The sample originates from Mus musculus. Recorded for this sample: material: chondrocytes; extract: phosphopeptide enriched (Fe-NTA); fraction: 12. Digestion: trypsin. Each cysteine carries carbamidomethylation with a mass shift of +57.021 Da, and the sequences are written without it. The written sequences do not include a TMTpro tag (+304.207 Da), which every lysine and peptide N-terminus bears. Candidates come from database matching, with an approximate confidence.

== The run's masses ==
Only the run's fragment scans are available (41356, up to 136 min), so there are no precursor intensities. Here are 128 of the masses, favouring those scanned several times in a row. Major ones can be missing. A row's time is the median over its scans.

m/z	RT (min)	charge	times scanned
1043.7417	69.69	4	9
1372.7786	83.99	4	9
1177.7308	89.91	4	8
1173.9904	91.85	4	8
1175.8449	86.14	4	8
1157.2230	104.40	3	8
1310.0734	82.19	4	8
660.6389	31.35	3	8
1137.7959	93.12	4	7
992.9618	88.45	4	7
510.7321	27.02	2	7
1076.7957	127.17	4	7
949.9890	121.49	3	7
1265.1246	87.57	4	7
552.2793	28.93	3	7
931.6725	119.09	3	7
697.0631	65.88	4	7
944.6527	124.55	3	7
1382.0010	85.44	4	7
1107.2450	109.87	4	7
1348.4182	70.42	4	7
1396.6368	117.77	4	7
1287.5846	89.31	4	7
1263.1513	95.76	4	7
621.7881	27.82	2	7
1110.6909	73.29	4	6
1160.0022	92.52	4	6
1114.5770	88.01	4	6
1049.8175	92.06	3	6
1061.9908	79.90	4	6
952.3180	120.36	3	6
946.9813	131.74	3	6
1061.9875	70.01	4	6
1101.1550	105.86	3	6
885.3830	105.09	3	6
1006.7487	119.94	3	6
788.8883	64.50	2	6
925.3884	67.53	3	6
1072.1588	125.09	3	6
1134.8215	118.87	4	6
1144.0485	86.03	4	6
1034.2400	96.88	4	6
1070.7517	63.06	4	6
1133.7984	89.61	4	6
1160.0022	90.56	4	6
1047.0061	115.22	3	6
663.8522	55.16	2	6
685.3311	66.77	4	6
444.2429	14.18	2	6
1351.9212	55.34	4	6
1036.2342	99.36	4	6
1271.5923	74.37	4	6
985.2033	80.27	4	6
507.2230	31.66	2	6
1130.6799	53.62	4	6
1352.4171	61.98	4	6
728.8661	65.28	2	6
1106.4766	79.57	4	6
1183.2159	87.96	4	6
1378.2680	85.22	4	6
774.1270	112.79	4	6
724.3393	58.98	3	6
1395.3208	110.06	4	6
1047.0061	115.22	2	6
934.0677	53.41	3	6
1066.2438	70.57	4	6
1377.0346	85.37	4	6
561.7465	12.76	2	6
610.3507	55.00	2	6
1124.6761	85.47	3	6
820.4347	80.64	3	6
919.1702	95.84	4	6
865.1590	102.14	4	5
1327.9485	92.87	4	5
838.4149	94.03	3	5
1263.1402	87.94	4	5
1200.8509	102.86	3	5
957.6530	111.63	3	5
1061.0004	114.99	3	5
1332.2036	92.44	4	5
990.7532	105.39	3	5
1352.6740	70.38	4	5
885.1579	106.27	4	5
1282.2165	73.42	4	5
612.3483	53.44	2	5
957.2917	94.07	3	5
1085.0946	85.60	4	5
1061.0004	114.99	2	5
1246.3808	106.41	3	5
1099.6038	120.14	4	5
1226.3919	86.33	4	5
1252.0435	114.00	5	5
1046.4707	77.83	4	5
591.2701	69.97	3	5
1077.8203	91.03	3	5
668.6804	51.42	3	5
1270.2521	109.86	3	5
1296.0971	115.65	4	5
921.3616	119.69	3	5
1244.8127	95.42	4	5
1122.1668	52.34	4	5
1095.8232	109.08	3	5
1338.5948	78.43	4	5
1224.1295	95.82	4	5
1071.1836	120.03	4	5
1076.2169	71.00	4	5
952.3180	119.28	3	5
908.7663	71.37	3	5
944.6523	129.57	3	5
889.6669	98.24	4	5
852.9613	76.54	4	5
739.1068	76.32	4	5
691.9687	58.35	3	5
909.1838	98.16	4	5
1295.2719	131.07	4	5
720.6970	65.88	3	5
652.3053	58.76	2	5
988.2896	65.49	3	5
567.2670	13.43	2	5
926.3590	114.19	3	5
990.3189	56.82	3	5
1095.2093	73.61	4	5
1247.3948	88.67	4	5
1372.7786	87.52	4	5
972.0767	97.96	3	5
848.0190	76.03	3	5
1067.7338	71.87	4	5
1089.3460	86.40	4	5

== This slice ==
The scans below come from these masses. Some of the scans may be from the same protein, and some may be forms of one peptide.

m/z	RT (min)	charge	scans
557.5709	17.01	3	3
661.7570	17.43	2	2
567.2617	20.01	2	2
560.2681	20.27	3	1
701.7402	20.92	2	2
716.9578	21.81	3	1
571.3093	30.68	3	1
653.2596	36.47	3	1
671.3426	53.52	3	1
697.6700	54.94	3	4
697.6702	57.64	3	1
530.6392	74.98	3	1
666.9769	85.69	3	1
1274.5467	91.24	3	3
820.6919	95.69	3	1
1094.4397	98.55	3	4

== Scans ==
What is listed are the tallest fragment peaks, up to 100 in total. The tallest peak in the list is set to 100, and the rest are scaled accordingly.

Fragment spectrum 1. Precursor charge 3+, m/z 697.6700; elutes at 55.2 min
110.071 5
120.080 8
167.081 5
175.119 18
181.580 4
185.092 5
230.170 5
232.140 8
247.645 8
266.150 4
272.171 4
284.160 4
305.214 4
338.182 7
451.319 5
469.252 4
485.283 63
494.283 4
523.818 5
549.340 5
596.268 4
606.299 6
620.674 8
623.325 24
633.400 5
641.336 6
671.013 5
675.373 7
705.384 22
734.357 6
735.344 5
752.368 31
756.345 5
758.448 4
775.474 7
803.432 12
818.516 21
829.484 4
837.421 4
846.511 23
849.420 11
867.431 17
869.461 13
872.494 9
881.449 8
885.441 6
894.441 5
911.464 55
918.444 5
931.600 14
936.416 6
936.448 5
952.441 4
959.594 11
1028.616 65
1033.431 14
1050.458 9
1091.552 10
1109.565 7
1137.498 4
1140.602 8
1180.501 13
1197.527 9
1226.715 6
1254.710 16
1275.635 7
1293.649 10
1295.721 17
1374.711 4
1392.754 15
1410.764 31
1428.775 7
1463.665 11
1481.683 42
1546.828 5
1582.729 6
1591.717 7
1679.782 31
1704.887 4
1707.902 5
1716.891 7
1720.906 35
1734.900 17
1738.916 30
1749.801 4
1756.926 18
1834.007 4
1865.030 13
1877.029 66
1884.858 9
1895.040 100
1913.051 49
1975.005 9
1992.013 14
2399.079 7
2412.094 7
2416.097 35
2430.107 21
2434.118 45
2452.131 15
Putative peptide: RVTNAIS[Phospho]PESS[Phospho]PGVGR
How sure: 0.85
Alternative assignments: RVTNAIS[Phospho]PES[Phospho]SPGVGR (0.15)
Fragment annotation, assuming the first: 175.119 (y1+), 232.140 (y2+), 485.283 (y5+), 775.474 (b4+), 846.511 (b5+), 959.594 (b6+), 641.336 (y7-H3PO4+), 867.431 (y9-H3PO4+), 758.448 (b4-NH3+), 829.484 (b5-NH3+), 1028.616 (b7-H3PO4+), 1109.565 (b7-NH3+), 1254.710 (b9-H3PO4+), 881.449 (b14-H3PO4++), 818.516 (a5+), 931.600 (a6+), 305.214 (tag ion)

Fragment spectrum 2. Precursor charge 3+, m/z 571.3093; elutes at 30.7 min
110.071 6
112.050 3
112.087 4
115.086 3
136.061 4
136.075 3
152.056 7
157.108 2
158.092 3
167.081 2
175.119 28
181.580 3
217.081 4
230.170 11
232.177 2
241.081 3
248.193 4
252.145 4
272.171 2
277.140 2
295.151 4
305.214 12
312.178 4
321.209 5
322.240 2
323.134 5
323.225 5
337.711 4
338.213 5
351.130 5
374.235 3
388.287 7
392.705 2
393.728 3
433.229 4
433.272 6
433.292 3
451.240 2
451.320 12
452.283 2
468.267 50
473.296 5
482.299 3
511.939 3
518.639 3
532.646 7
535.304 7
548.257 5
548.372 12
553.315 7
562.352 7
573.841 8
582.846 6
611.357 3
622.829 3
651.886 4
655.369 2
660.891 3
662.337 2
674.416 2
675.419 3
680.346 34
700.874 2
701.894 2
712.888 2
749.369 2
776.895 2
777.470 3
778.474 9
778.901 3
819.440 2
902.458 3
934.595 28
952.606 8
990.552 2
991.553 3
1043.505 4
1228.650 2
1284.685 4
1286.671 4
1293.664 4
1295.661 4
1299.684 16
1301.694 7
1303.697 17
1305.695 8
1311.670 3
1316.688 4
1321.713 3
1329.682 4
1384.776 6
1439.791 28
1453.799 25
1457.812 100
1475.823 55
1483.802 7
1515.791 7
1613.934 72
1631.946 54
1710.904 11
Putative peptide: QKS[Phospho]PDGVHR
How sure: 0.99
Fragment annotation: 175.119 (y1+), 312.178 (y2+), 468.267 (y4+), 680.346 (y6+), 433.272 (b1+), 433.292 (b2++), 622.829 (b5++), 700.874 (b7++), 157.108 (y1-H2O+), 158.092 (y1-NH3+), 295.151 (y2-NH3+), 451.240 (y4-NH3+), 662.337 (y6-H2O+), 749.369 (y7-H3PO4+), 934.595 (b3-H3PO4+), 573.841 (b5-H3PO4++), 651.886 (b7-H3PO4++), 110.071 (imm. H), 112.087 (imm. R-NH3), 305.214 (tag ion)

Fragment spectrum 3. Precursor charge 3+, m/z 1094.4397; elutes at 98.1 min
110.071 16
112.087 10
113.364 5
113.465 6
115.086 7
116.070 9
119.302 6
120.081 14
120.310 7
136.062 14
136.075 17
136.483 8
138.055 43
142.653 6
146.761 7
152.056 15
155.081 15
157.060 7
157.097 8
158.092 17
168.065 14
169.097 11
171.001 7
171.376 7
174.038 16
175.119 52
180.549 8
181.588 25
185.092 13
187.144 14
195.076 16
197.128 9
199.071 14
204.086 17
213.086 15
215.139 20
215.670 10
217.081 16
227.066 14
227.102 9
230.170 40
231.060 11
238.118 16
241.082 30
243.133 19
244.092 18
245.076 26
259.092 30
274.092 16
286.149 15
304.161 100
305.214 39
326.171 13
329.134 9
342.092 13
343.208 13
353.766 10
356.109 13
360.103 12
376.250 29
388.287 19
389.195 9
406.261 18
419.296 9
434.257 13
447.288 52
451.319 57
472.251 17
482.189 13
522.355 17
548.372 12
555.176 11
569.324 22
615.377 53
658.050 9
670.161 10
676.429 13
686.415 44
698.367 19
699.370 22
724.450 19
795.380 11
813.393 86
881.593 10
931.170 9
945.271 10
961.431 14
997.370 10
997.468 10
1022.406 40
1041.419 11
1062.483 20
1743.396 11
Putative peptide: TYEDM[Oxidation]TLEELEENEDEFS[Phospho]EEDER
How sure: 0.70
Alternative assignments: TYEDM[Oxidation]T[Phospho]LEELEENEDEFSEEDER (0.20)
Fragment annotation, assuming the first: 175.119 (y1+), 304.161 (y2+), 406.261 (b1+), 569.324 (b2+), 698.367 (b3+), 813.393 (b4+), 158.092 (y1-NH3+), 286.149 (y2-H2O+), 1022.406 (y8-H3PO4+), 795.380 (b4-H2O+), 555.176 (YEDM[Oxidation] internal), 112.087 (imm. R-NH3), 120.081 (imm. F), 136.075 (imm. Y), 305.214 (tag ion)

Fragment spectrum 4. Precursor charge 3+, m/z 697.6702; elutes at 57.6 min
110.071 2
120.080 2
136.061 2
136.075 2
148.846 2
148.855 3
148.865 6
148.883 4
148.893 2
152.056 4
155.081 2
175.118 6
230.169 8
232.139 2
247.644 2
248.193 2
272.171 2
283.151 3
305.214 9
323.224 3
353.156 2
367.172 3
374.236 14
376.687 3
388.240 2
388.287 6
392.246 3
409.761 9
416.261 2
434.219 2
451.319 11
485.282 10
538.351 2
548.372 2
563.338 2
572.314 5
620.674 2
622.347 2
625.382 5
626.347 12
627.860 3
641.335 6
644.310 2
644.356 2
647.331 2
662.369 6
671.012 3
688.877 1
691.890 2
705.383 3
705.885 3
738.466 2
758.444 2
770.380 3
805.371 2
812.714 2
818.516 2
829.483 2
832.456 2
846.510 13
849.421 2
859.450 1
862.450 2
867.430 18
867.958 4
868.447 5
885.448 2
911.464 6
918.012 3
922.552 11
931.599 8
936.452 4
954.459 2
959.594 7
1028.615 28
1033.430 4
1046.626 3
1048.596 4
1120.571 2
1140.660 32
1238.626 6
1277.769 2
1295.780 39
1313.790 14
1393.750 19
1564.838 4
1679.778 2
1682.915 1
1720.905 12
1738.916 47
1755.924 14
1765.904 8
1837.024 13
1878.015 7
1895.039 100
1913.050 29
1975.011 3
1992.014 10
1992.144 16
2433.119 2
Same precursor as scan 1, but 2 min later. A modification may sit on another residue here, which would move the fragments between the two sites. Shared peaks include that scan's b5+, b6+, y1+, y2+ and y5+.
Putative peptide: RVTNAIS[Phospho]PES[Phospho]SPGVGR
How sure: 0.95
Alternative assignments: RVTNAIS[Phospho]PESS[Phospho]PGVGR (0.05)
Fragment annotation, assuming the first: 175.118 (y1+), 232.139 (y2+), 485.282 (y5+), 572.314 (y6+), 388.240 (b4++), 846.510 (b5+), 959.594 (b6+), 641.335 (y7-H3PO4+), 770.380 (y8-H3PO4+), 867.430 (y9-H3PO4+), 434.219 (y9-H3PO4++), 758.444 (b4-NH3+), 829.483 (b5-NH3+), 1028.615 (b7-H3PO4+), 563.338 (b8-H3PO4++), 627.860 (b9-H3PO4++), 818.516 (a5+), 931.599 (a6+), 305.214 (tag ion)

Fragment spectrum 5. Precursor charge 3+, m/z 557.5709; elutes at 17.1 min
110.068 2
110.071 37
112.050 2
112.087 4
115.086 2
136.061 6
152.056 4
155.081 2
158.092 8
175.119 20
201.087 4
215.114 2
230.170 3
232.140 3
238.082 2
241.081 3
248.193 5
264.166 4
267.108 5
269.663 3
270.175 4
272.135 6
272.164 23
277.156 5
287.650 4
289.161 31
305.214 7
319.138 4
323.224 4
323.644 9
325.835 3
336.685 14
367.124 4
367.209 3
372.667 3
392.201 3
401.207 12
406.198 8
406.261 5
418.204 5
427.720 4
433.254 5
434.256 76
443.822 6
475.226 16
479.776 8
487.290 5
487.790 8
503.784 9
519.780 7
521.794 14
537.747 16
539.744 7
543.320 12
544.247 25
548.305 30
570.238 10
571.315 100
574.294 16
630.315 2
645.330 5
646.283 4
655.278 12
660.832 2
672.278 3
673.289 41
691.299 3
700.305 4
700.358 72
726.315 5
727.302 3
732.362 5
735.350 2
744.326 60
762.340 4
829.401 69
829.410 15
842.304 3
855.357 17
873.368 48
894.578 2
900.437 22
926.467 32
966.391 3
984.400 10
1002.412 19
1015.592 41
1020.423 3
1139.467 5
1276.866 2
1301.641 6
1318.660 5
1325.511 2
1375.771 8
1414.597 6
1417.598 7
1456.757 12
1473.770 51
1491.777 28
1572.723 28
Putative peptide: EHEEAES[Phospho]GEGGR
How sure: 0.99
Fragment annotation: 175.119 (y1+), 232.140 (y2+), 289.161 (y3+), 418.204 (y4+), 475.226 (y5+), 842.304 (y8+), 434.256 (b1+), 571.315 (b2+), 700.358 (b3+), 829.401 (b4+), 900.437 (b5+), 158.092 (y1-NH3+), 215.114 (y2-NH3+), 272.135 (y3-NH3+), 544.247 (y6-H3PO4+), 673.289 (y7-H3PO4+), 744.326 (y8-H3PO4+), 372.667 (y8-H3PO4++), 873.368 (y9-H3PO4+), 1002.412 (y10-H3PO4+), 1139.467 (y11-H3PO4+), 570.238 (y11-H3PO4++), 277.156 (b2-H2O++), 406.198 (b4-H2O++), 406.261 (a1+), 543.320 (a2+), 201.087 (EA internal), 267.108 (HE internal), 110.071 (imm. H), 112.087 (imm. R-NH3), 305.214 (tag ion)

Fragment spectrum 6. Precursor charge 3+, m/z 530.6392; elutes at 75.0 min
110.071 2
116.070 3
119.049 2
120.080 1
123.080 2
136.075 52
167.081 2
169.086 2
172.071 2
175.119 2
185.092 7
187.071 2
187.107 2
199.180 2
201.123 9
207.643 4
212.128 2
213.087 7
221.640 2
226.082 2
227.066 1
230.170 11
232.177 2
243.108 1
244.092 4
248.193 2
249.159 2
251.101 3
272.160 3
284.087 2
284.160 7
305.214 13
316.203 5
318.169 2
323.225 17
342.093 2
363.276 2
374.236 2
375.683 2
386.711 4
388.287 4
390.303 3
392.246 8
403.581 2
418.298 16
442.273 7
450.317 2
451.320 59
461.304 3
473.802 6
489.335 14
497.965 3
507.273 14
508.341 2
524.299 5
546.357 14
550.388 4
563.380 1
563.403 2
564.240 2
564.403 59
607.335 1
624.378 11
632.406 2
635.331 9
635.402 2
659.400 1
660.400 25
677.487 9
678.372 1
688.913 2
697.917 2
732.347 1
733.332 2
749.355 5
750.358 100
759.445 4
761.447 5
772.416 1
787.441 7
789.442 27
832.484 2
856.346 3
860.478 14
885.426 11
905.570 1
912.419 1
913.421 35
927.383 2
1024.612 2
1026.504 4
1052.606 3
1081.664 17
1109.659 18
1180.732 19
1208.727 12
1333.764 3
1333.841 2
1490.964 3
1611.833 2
Putative peptide: SDQDYILK
How sure: 0.99
Fragment annotation: 451.320 (y1+), 564.403 (y2+), 677.487 (y3+), 392.246 (b1+), 507.273 (b2+), 635.331 (b3+), 750.358 (b4+), 913.421 (b5+), 1026.504 (b6+), 732.347 (b4-H2O+), 733.332 (b4-NH3+), 607.335 (a3+), 885.426 (a5+), 244.092 (DQ internal), 136.075 (imm. Y), 305.214 (tag ion)

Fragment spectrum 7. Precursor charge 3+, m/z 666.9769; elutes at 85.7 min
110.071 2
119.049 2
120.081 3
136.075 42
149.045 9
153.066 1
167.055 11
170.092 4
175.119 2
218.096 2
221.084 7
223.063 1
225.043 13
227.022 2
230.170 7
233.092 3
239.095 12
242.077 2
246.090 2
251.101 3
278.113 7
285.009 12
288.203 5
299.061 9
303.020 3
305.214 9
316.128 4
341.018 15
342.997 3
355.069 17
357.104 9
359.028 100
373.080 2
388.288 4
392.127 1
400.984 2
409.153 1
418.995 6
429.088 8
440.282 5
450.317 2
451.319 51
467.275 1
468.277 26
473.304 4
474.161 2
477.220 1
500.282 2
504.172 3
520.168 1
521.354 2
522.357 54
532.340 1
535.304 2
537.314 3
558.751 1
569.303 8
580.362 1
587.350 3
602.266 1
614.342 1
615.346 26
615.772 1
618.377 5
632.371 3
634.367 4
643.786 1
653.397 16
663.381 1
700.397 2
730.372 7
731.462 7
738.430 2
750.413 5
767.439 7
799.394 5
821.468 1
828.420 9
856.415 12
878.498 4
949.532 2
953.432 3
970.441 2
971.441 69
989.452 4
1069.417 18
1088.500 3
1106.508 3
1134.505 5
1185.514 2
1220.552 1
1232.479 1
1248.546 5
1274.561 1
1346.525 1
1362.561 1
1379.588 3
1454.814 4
Putative peptide: YFDS[Phospho]GDYNMAK
How sure: 0.99
Fragment annotation: 451.319 (y1+), 522.357 (y2+), 653.397 (y3+), 767.439 (y4+), 468.277 (b1+), 615.346 (b2+), 730.372 (b3+), 1069.417 (b6+), 1232.479 (b7+), 1346.525 (b8+), 750.413 (y4-NH3+), 799.394 (b4-H3PO4+), 856.415 (b5-H3PO4+), 971.441 (b6-H3PO4+), 1134.505 (b7-H3PO4+), 1248.546 (b8-H3PO4+), 1379.588 (b9-H3PO4+), 440.282 (a1+), 587.350 (a2+), 218.096 (NM-CO internal), 246.090 (NM internal), 278.113 (YN internal), 409.153 (YNM internal), 120.081 (imm. F), 136.075 (imm. Y), 305.214 (tag ion)
Likely co-fragmented peptide: VVDLM[Oxidation]AYM[Oxidation]ASKE, 3+, precursor 666.36. Ions: 580.362 (y2+), 618.377 (b3+), 731.462 (b4+), 738.430 (y4+), 878.498 (b5+), 949.532 (b6+)

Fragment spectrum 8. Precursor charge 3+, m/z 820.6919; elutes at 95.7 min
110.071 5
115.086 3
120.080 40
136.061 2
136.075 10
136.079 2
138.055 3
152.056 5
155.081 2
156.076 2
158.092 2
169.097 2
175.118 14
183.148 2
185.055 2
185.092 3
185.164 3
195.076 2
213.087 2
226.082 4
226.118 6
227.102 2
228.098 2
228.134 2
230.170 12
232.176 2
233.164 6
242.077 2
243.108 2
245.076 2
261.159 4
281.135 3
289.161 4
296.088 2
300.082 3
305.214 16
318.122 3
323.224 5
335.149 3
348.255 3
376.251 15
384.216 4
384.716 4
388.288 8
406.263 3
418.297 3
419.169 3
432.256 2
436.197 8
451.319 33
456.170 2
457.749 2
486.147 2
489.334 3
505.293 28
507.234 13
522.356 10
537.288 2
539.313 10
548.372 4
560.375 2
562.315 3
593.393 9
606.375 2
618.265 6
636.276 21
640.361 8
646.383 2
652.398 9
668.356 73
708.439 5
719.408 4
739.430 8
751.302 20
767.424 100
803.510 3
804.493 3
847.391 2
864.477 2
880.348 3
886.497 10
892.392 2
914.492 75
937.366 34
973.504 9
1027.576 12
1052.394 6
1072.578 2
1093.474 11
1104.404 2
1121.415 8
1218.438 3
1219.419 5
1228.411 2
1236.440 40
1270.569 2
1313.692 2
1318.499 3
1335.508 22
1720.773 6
Putative peptide: AEYVFIVDS[Phospho]DGEDEATCR
How sure: 0.99
Fragment annotation: 175.118 (y1+), 335.149 (y2+), 436.197 (y3+), 507.234 (y4+), 636.276 (y5+), 751.302 (y6+), 880.348 (y7+), 937.366 (y8+), 1052.394 (y9+), 376.251 (b1+), 505.293 (b2+), 668.356 (b3+), 767.424 (b4+), 914.492 (b5+), 1027.576 (b6+), 158.092 (y1-NH3+), 318.122 (y2-NH3+), 419.169 (y3-NH3+), 618.265 (y5-H2O+), 1121.415 (y10-H3PO4+), 1236.440 (y11-H3PO4+), 1335.508 (y12-H3PO4+), 348.255 (a1+), 640.361 (a3+), 739.430 (a4+), 886.497 (a5+), 233.164 (FI-CO internal), 245.076 (ED internal), 261.159 (FI internal), 120.080 (imm. F), 136.075 (imm. Y), 305.214 (tag ion)

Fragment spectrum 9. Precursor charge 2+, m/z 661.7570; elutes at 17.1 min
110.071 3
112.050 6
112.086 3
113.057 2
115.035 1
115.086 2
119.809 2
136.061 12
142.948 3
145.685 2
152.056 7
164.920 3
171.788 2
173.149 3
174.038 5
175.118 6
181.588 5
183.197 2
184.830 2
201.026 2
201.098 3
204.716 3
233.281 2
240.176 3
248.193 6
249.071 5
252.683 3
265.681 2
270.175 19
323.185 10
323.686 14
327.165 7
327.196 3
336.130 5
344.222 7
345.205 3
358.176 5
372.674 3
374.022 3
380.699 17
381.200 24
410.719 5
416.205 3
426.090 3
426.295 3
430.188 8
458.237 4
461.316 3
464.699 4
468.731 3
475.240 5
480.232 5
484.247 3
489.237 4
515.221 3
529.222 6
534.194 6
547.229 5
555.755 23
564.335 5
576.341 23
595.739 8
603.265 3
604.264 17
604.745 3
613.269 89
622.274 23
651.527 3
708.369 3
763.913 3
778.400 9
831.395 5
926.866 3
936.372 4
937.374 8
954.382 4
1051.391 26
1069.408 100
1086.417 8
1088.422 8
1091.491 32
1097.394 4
Putative peptide: RDSDS[Phospho]EDD
How sure: 0.55
Alternative assignments: RDS[Phospho]DSEDD (0.35)
Fragment annotation, assuming the first: 249.071 (y2+), 461.316 (b1+), 576.341 (b2+), 778.400 (b4+), 380.699 (b4-H2O++), 464.699 (b5-NH3++), 529.222 (b6-NH3++), 1091.491 (b7-H3PO4+), 112.086 (imm. R-NH3)

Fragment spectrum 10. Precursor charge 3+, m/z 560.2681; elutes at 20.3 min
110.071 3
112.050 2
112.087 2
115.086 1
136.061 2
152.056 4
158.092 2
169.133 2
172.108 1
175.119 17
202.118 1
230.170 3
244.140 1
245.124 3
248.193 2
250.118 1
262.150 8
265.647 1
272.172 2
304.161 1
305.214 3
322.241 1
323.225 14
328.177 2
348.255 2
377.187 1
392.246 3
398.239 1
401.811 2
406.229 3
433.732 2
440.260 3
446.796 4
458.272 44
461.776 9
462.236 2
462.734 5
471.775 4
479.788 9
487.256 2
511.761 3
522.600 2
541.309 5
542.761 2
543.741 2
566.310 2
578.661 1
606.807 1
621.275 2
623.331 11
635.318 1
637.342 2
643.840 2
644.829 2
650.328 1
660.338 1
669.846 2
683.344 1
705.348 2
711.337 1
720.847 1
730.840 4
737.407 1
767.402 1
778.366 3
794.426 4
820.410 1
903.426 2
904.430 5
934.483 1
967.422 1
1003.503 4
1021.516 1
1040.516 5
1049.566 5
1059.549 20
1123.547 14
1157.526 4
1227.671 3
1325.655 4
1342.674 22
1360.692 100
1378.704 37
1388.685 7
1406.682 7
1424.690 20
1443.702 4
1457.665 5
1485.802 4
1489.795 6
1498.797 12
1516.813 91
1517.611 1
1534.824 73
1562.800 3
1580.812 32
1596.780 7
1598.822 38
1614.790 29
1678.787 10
Putative peptide: SSSGM[Oxidation]GGRT[Phospho]PVSR
How sure: 0.99
Fragment annotation: 175.119 (y1+), 262.150 (y2+), 458.272 (y4+), 392.246 (b1+), 566.310 (b3+), 623.331 (b4+), 1040.516 (b8+), 158.092 (y1-NH3+), 244.140 (y2-H2O+), 245.124 (y2-NH3+), 172.108 (y3-H2O++), 440.260 (y4-H2O+), 541.309 (y5-H3PO4+), 621.275 (y5-H2O+), 778.366 (y6-NH3+), 406.229 (y8-H3PO4++), 820.410 (b7-CH4SO+), 1123.547 (b9-H3PO4+), 1157.526 (b9-CH4SO+), 660.338 (b11-H3PO4++), 1678.787 (precursor+), 112.087 (imm. R-NH3), 305.214 (tag ion)

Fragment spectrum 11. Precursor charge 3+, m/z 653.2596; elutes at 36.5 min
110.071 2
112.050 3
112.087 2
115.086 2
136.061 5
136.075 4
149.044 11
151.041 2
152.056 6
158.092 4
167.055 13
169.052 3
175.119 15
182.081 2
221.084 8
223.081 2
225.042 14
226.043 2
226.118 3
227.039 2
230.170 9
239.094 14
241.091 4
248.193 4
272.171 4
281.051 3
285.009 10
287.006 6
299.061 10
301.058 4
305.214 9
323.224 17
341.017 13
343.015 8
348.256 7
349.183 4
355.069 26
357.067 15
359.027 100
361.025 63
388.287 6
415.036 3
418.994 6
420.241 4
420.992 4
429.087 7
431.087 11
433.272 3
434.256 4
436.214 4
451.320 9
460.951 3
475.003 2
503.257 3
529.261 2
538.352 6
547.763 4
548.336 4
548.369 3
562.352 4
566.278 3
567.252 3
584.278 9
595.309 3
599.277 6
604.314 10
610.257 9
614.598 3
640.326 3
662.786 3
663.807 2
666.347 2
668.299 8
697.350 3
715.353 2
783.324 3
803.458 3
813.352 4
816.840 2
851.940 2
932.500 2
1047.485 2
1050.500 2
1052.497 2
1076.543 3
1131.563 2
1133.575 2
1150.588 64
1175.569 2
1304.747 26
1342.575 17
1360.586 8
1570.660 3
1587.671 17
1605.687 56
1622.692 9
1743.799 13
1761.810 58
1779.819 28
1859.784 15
Putative peptide: DGYGGS[Phospho]RDS[Phospho]YSSSR
How sure: 0.90
Fragment annotation: 175.119 (y1+), 349.183 (y3+), 436.214 (y4+), 599.277 (y5+), 420.241 (b1+), 640.326 (b3+), 697.350 (b4+), 158.092 (y1-NH3+), 668.299 (y6-H3PO4+), 783.324 (y7-H3PO4+), 547.763 (b8-H3PO4++), 112.087 (imm. R-NH3), 136.075 (imm. Y), 305.214 (tag ion)

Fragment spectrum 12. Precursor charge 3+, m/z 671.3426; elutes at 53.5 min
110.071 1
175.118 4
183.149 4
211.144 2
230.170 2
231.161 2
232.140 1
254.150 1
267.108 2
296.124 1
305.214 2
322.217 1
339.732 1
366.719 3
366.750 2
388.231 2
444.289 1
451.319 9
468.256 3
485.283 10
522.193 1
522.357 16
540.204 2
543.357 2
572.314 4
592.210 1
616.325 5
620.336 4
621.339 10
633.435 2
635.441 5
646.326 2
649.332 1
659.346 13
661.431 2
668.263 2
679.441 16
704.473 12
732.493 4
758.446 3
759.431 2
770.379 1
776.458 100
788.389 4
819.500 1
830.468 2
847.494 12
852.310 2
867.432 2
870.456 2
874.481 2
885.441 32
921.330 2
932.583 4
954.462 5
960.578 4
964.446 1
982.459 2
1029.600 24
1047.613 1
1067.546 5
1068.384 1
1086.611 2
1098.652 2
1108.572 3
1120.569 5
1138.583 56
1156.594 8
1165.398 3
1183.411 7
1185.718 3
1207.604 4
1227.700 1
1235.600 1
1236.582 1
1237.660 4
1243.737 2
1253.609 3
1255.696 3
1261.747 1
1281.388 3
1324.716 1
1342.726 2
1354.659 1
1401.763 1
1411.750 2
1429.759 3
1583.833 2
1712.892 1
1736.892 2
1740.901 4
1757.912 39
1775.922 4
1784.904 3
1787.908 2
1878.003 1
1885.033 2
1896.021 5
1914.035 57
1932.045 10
Against scan 1, this peptide measures about 78.98 Da lighter. Shared peaks include scan 1's y1+, y2+ and y5+.
Putative peptide: RVT[Phospho]N[Deamidated]AISPESSPGVGR
How sure: 0.90
Fragment annotation: 175.118 (y1+), 232.140 (y2+), 388.231 (y4+), 485.283 (y5+), 572.314 (y6+), 659.346 (y7+), 788.389 (y8+), 885.441 (y9+), 1156.594 (y12+), 231.161 (b1++), 468.256 (y5-NH3+), 770.379 (y8-H2O+), 867.432 (y9-H2O+), 954.462 (y10-H2O+), 1067.546 (y11-H2O+), 1138.583 (y12-H2O+), 1253.609 (y13-H2O+), 1354.659 (y14-H3PO4+), 543.357 (b2-NH3+), 322.217 (b3-H3PO4++), 758.446 (b4-H3PO4+), 1029.600 (b7-H3PO4+), 1207.604 (b8-NH3+), 1255.696 (b9-H3PO4+), 1342.726 (b10-H3PO4+), 1429.759 (b11-H3PO4+), 1583.833 (b13-H3PO4+), 254.150 (PGV internal), 305.214 (tag ion)

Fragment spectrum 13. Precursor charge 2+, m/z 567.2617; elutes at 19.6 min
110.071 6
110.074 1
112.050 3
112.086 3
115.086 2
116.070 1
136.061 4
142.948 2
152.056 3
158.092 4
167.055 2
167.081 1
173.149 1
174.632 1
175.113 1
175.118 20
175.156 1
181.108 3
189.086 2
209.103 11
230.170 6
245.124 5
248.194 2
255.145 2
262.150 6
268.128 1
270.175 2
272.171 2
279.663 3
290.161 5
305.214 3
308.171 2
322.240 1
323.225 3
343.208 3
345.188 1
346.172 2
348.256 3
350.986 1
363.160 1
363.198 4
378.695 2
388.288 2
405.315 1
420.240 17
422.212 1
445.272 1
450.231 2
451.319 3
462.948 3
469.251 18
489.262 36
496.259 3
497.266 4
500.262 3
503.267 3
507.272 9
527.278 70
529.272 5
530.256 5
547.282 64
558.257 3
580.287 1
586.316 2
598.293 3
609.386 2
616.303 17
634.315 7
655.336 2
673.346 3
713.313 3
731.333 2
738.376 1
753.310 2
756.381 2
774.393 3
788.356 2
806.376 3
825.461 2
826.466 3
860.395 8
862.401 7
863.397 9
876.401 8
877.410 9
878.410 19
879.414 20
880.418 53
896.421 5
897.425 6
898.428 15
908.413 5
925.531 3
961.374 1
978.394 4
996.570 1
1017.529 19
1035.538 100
Putative peptide: DS[Phospho]PSTSR
How sure: 0.99
Fragment annotation: 175.118 (y1+), 262.150 (y2+), 363.198 (y3+), 450.231 (y4+), 547.282 (y5+), 420.240 (b1+), 158.092 (y1-NH3+), 245.124 (y2-NH3+), 345.188 (y3-H2O+), 346.172 (y3-NH3+), 529.272 (y5-H2O+), 530.256 (y5-NH3+), 616.303 (y6-H3PO4+), 489.262 (b2-H3PO4+), 586.316 (b3-H3PO4+), 673.346 (b4-H3PO4+), 753.310 (b4-H2O+), 774.393 (b5-H3PO4+), 558.257 (precursor-H2O++), 112.086 (imm. R-NH3), 305.214 (tag ion)

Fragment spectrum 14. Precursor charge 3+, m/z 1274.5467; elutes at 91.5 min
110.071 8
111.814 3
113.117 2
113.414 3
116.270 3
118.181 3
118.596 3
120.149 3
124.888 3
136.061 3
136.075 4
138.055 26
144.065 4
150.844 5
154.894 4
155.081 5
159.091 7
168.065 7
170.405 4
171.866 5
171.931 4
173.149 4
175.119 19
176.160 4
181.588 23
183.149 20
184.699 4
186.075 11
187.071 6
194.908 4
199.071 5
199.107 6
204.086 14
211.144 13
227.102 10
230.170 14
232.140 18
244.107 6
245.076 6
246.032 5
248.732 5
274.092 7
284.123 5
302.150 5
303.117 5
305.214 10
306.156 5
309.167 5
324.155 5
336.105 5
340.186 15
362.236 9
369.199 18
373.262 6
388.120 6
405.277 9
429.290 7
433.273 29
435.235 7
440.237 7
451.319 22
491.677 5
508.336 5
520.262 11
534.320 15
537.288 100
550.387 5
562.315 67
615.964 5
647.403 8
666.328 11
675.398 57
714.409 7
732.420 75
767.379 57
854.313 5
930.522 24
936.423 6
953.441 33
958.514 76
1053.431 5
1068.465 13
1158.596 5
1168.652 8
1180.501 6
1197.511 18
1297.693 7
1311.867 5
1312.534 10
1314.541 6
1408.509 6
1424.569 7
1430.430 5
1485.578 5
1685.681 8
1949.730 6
Putative peptide: GAELGPEPLELS[Phospho]DSGDDAGWEDEDADTEPAHGR
How sure: 0.60
Alternative assignments: GAELGPEPLELSDS[Phospho]GDDAGWEDEDADTEPAHGR (0.35)
Fragment annotation, assuming the first: 175.119 (y1+), 232.140 (y2+), 369.199 (y3+), 440.237 (y4+), 537.288 (y5+), 666.328 (y6+), 767.379 (y7+), 953.441 (y9+), 1068.465 (y10+), 1197.511 (y11+), 1312.534 (y12+), 362.236 (b1+), 433.273 (b2+), 562.315 (b3+), 675.398 (b4+), 732.420 (b5+), 958.514 (b7+), 1168.652 (b9+), 1297.693 (b10+), 520.262 (y5-NH3+), 936.423 (y9-NH3+), 714.409 (b5-H2O+), 405.277 (a2+), 534.320 (a3+), 647.403 (a4+), 930.522 (a7+), 155.081 (GP internal), 183.149 (PL-CO internal), 187.071 (DA internal), 199.107 (PE-CO internal), 211.144 (PL internal), 227.102 (PE internal), 244.107 (GW internal), 245.076 (ED internal), 284.123 (GPE internal), 306.156 (PAH internal), 324.155 (PEP internal), 340.186 (EPL internal), 110.071 (imm. H), 159.091 (imm. W), 305.214 (tag ion)

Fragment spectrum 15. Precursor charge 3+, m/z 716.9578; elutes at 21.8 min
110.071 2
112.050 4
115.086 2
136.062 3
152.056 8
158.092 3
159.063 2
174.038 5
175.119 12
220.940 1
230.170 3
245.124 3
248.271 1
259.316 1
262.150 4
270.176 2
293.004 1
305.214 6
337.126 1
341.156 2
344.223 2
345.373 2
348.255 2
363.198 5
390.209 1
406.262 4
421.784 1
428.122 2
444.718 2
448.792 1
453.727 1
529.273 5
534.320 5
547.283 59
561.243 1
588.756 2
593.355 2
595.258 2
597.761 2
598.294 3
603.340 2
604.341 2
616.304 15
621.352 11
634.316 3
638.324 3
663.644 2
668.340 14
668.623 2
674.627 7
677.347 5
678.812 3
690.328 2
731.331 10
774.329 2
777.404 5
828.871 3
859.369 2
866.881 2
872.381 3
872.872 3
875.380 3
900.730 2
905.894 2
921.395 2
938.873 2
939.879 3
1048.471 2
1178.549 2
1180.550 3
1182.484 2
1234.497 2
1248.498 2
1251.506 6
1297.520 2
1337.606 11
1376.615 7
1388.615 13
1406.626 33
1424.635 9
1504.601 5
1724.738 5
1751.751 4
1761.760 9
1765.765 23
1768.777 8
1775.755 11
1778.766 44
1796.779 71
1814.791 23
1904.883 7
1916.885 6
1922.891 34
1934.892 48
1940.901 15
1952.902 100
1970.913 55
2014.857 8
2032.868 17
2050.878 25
Against scan 13, this peptide measures about 1015.34 Da heavier. Shared peaks include that scan's y1+, y2+, y3+ and y5+.
Putative peptide: TQSSS[Phospho]CERDS[Phospho]PSTSR
How sure: 0.55
Alternative assignments: TQSS[Phospho]SCERDS[Phospho]PSTSR (0.40)
Fragment annotation, assuming the first: 175.119 (y1+), 262.150 (y2+), 363.198 (y3+), 547.283 (y5+), 406.262 (b1+), 534.320 (b2+), 621.352 (b3+), 875.380 (b5+), 158.092 (y1-NH3+), 245.124 (y2-NH3+), 529.273 (y5-H2O+), 616.304 (y6-H3PO4+), 731.331 (y7-H3PO4+), 588.756 (y10-H3PO4++), 603.340 (b3-H2O+), 777.404 (b5-H3PO4+), 1337.606 (b9-H3PO4+), 1504.601 (b10-H3PO4+), 593.355 (a3+), 305.214 (tag ion)

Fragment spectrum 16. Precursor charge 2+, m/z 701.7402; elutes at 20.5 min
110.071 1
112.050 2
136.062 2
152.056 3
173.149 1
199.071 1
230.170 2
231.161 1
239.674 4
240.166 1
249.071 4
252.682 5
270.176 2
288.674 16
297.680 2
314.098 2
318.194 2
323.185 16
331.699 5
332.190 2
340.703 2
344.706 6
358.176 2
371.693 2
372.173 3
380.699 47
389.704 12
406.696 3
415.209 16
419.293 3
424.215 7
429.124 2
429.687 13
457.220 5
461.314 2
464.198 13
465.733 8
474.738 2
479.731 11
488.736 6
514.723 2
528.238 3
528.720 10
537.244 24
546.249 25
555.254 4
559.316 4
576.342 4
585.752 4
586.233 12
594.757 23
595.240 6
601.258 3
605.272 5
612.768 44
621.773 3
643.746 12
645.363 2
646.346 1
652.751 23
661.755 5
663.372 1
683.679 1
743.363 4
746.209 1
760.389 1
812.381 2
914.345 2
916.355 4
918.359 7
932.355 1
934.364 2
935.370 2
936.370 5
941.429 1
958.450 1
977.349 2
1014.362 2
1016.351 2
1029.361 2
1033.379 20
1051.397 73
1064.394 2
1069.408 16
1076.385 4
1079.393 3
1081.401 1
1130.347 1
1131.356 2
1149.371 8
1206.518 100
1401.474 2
Putative peptide: RDS[Phospho]DS[Phospho]EDD
How sure: 0.99
Fragment annotation: 249.071 (y2+), 461.314 (b1+), 576.342 (b2+), 429.687 (b4++), 559.316 (b2-NH3+), 645.363 (b3-H3PO4+), 760.389 (b4-H3PO4+), 380.699 (b4-H3PO4++), 464.198 (b5-H3PO4++), 528.720 (b6-H3PO4++), 586.233 (b7-H3PO4++), 652.751 (precursor-H3PO4++)

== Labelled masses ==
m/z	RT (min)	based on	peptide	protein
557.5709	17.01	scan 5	EHEEAES[Phospho]GEGGR	Slc12a4
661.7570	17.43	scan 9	RDSDS[Phospho]EDD (site uncertain)	Pdcl3
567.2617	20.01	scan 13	DS[Phospho]PSTSR	Cask
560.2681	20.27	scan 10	SSSGM[Oxidation]GGRT[Phospho]PVSR	Rbmxl1
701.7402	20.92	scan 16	RDS[Phospho]DS[Phospho]EDD	Pdcl3
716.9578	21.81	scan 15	TQSSS[Phospho]CERDS[Phospho]PSTSR (site uncertain)	Cask
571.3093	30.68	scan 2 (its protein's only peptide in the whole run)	QKS[Phospho]PDGVHR	Kmt2b (rests on one peptide)
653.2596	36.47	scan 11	DGYGGS[Phospho]RDS[Phospho]YSSSR	Rbmxl1 (or a close relative)
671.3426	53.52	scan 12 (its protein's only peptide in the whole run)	RVT[Phospho]N[Deamidated]AISPESSPGVGR	Pcm1 (rests on one peptide)
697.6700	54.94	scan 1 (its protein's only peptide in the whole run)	RVTNAIS[Phospho]PESS[Phospho]PGVGR (site uncertain)	Pcm1 (rests on one peptide)
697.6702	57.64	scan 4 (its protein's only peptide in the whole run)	RVTNAIS[Phospho]PES[Phospho]SPGVGR (site uncertain)	Pcm1 (rests on one peptide)
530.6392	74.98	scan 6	SDQDYILK	Pa2g4
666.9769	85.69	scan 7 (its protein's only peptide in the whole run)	YFDS[Phospho]GDYNMAK	Ensa (or a close relative) (rests on one peptide)
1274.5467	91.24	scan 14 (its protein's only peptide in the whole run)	GAELGPEPLELS[Phospho]DSGDDAGWEDEDADTEPAHGR (site uncertain)	Prmt3 (rests on one peptide)
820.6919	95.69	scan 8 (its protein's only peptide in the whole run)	AEYVFIVDS[Phospho]DGEDEATCR	Mlip (rests on one peptide)
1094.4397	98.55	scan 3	TYEDM[Oxidation]TLEELEENEDEFS[Phospho]EEDER (site uncertain)	Pdcl3

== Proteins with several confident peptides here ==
- Scans 3, 9 and 16: 2 peptides of Phosducin-like protein 3 (Pdcl3, Q8BVF2). These scans cover residues 48-70 and 233-240 of its 240 residues.
- Scans 10 and 11: 2 peptides of RNA binding motif protein, X-linked-like-1 (Rbmxl1, Q91VM5). These scans cover residues 170-182 and 315-328 of its 388 residues. 1 of the peptides could also come from a close relative.
- Scans 13 and 15: 2 peptides of Peripheral plasma membrane protein CASK (Cask, O70589). These scans cover residues 573-587 of its 926 residues.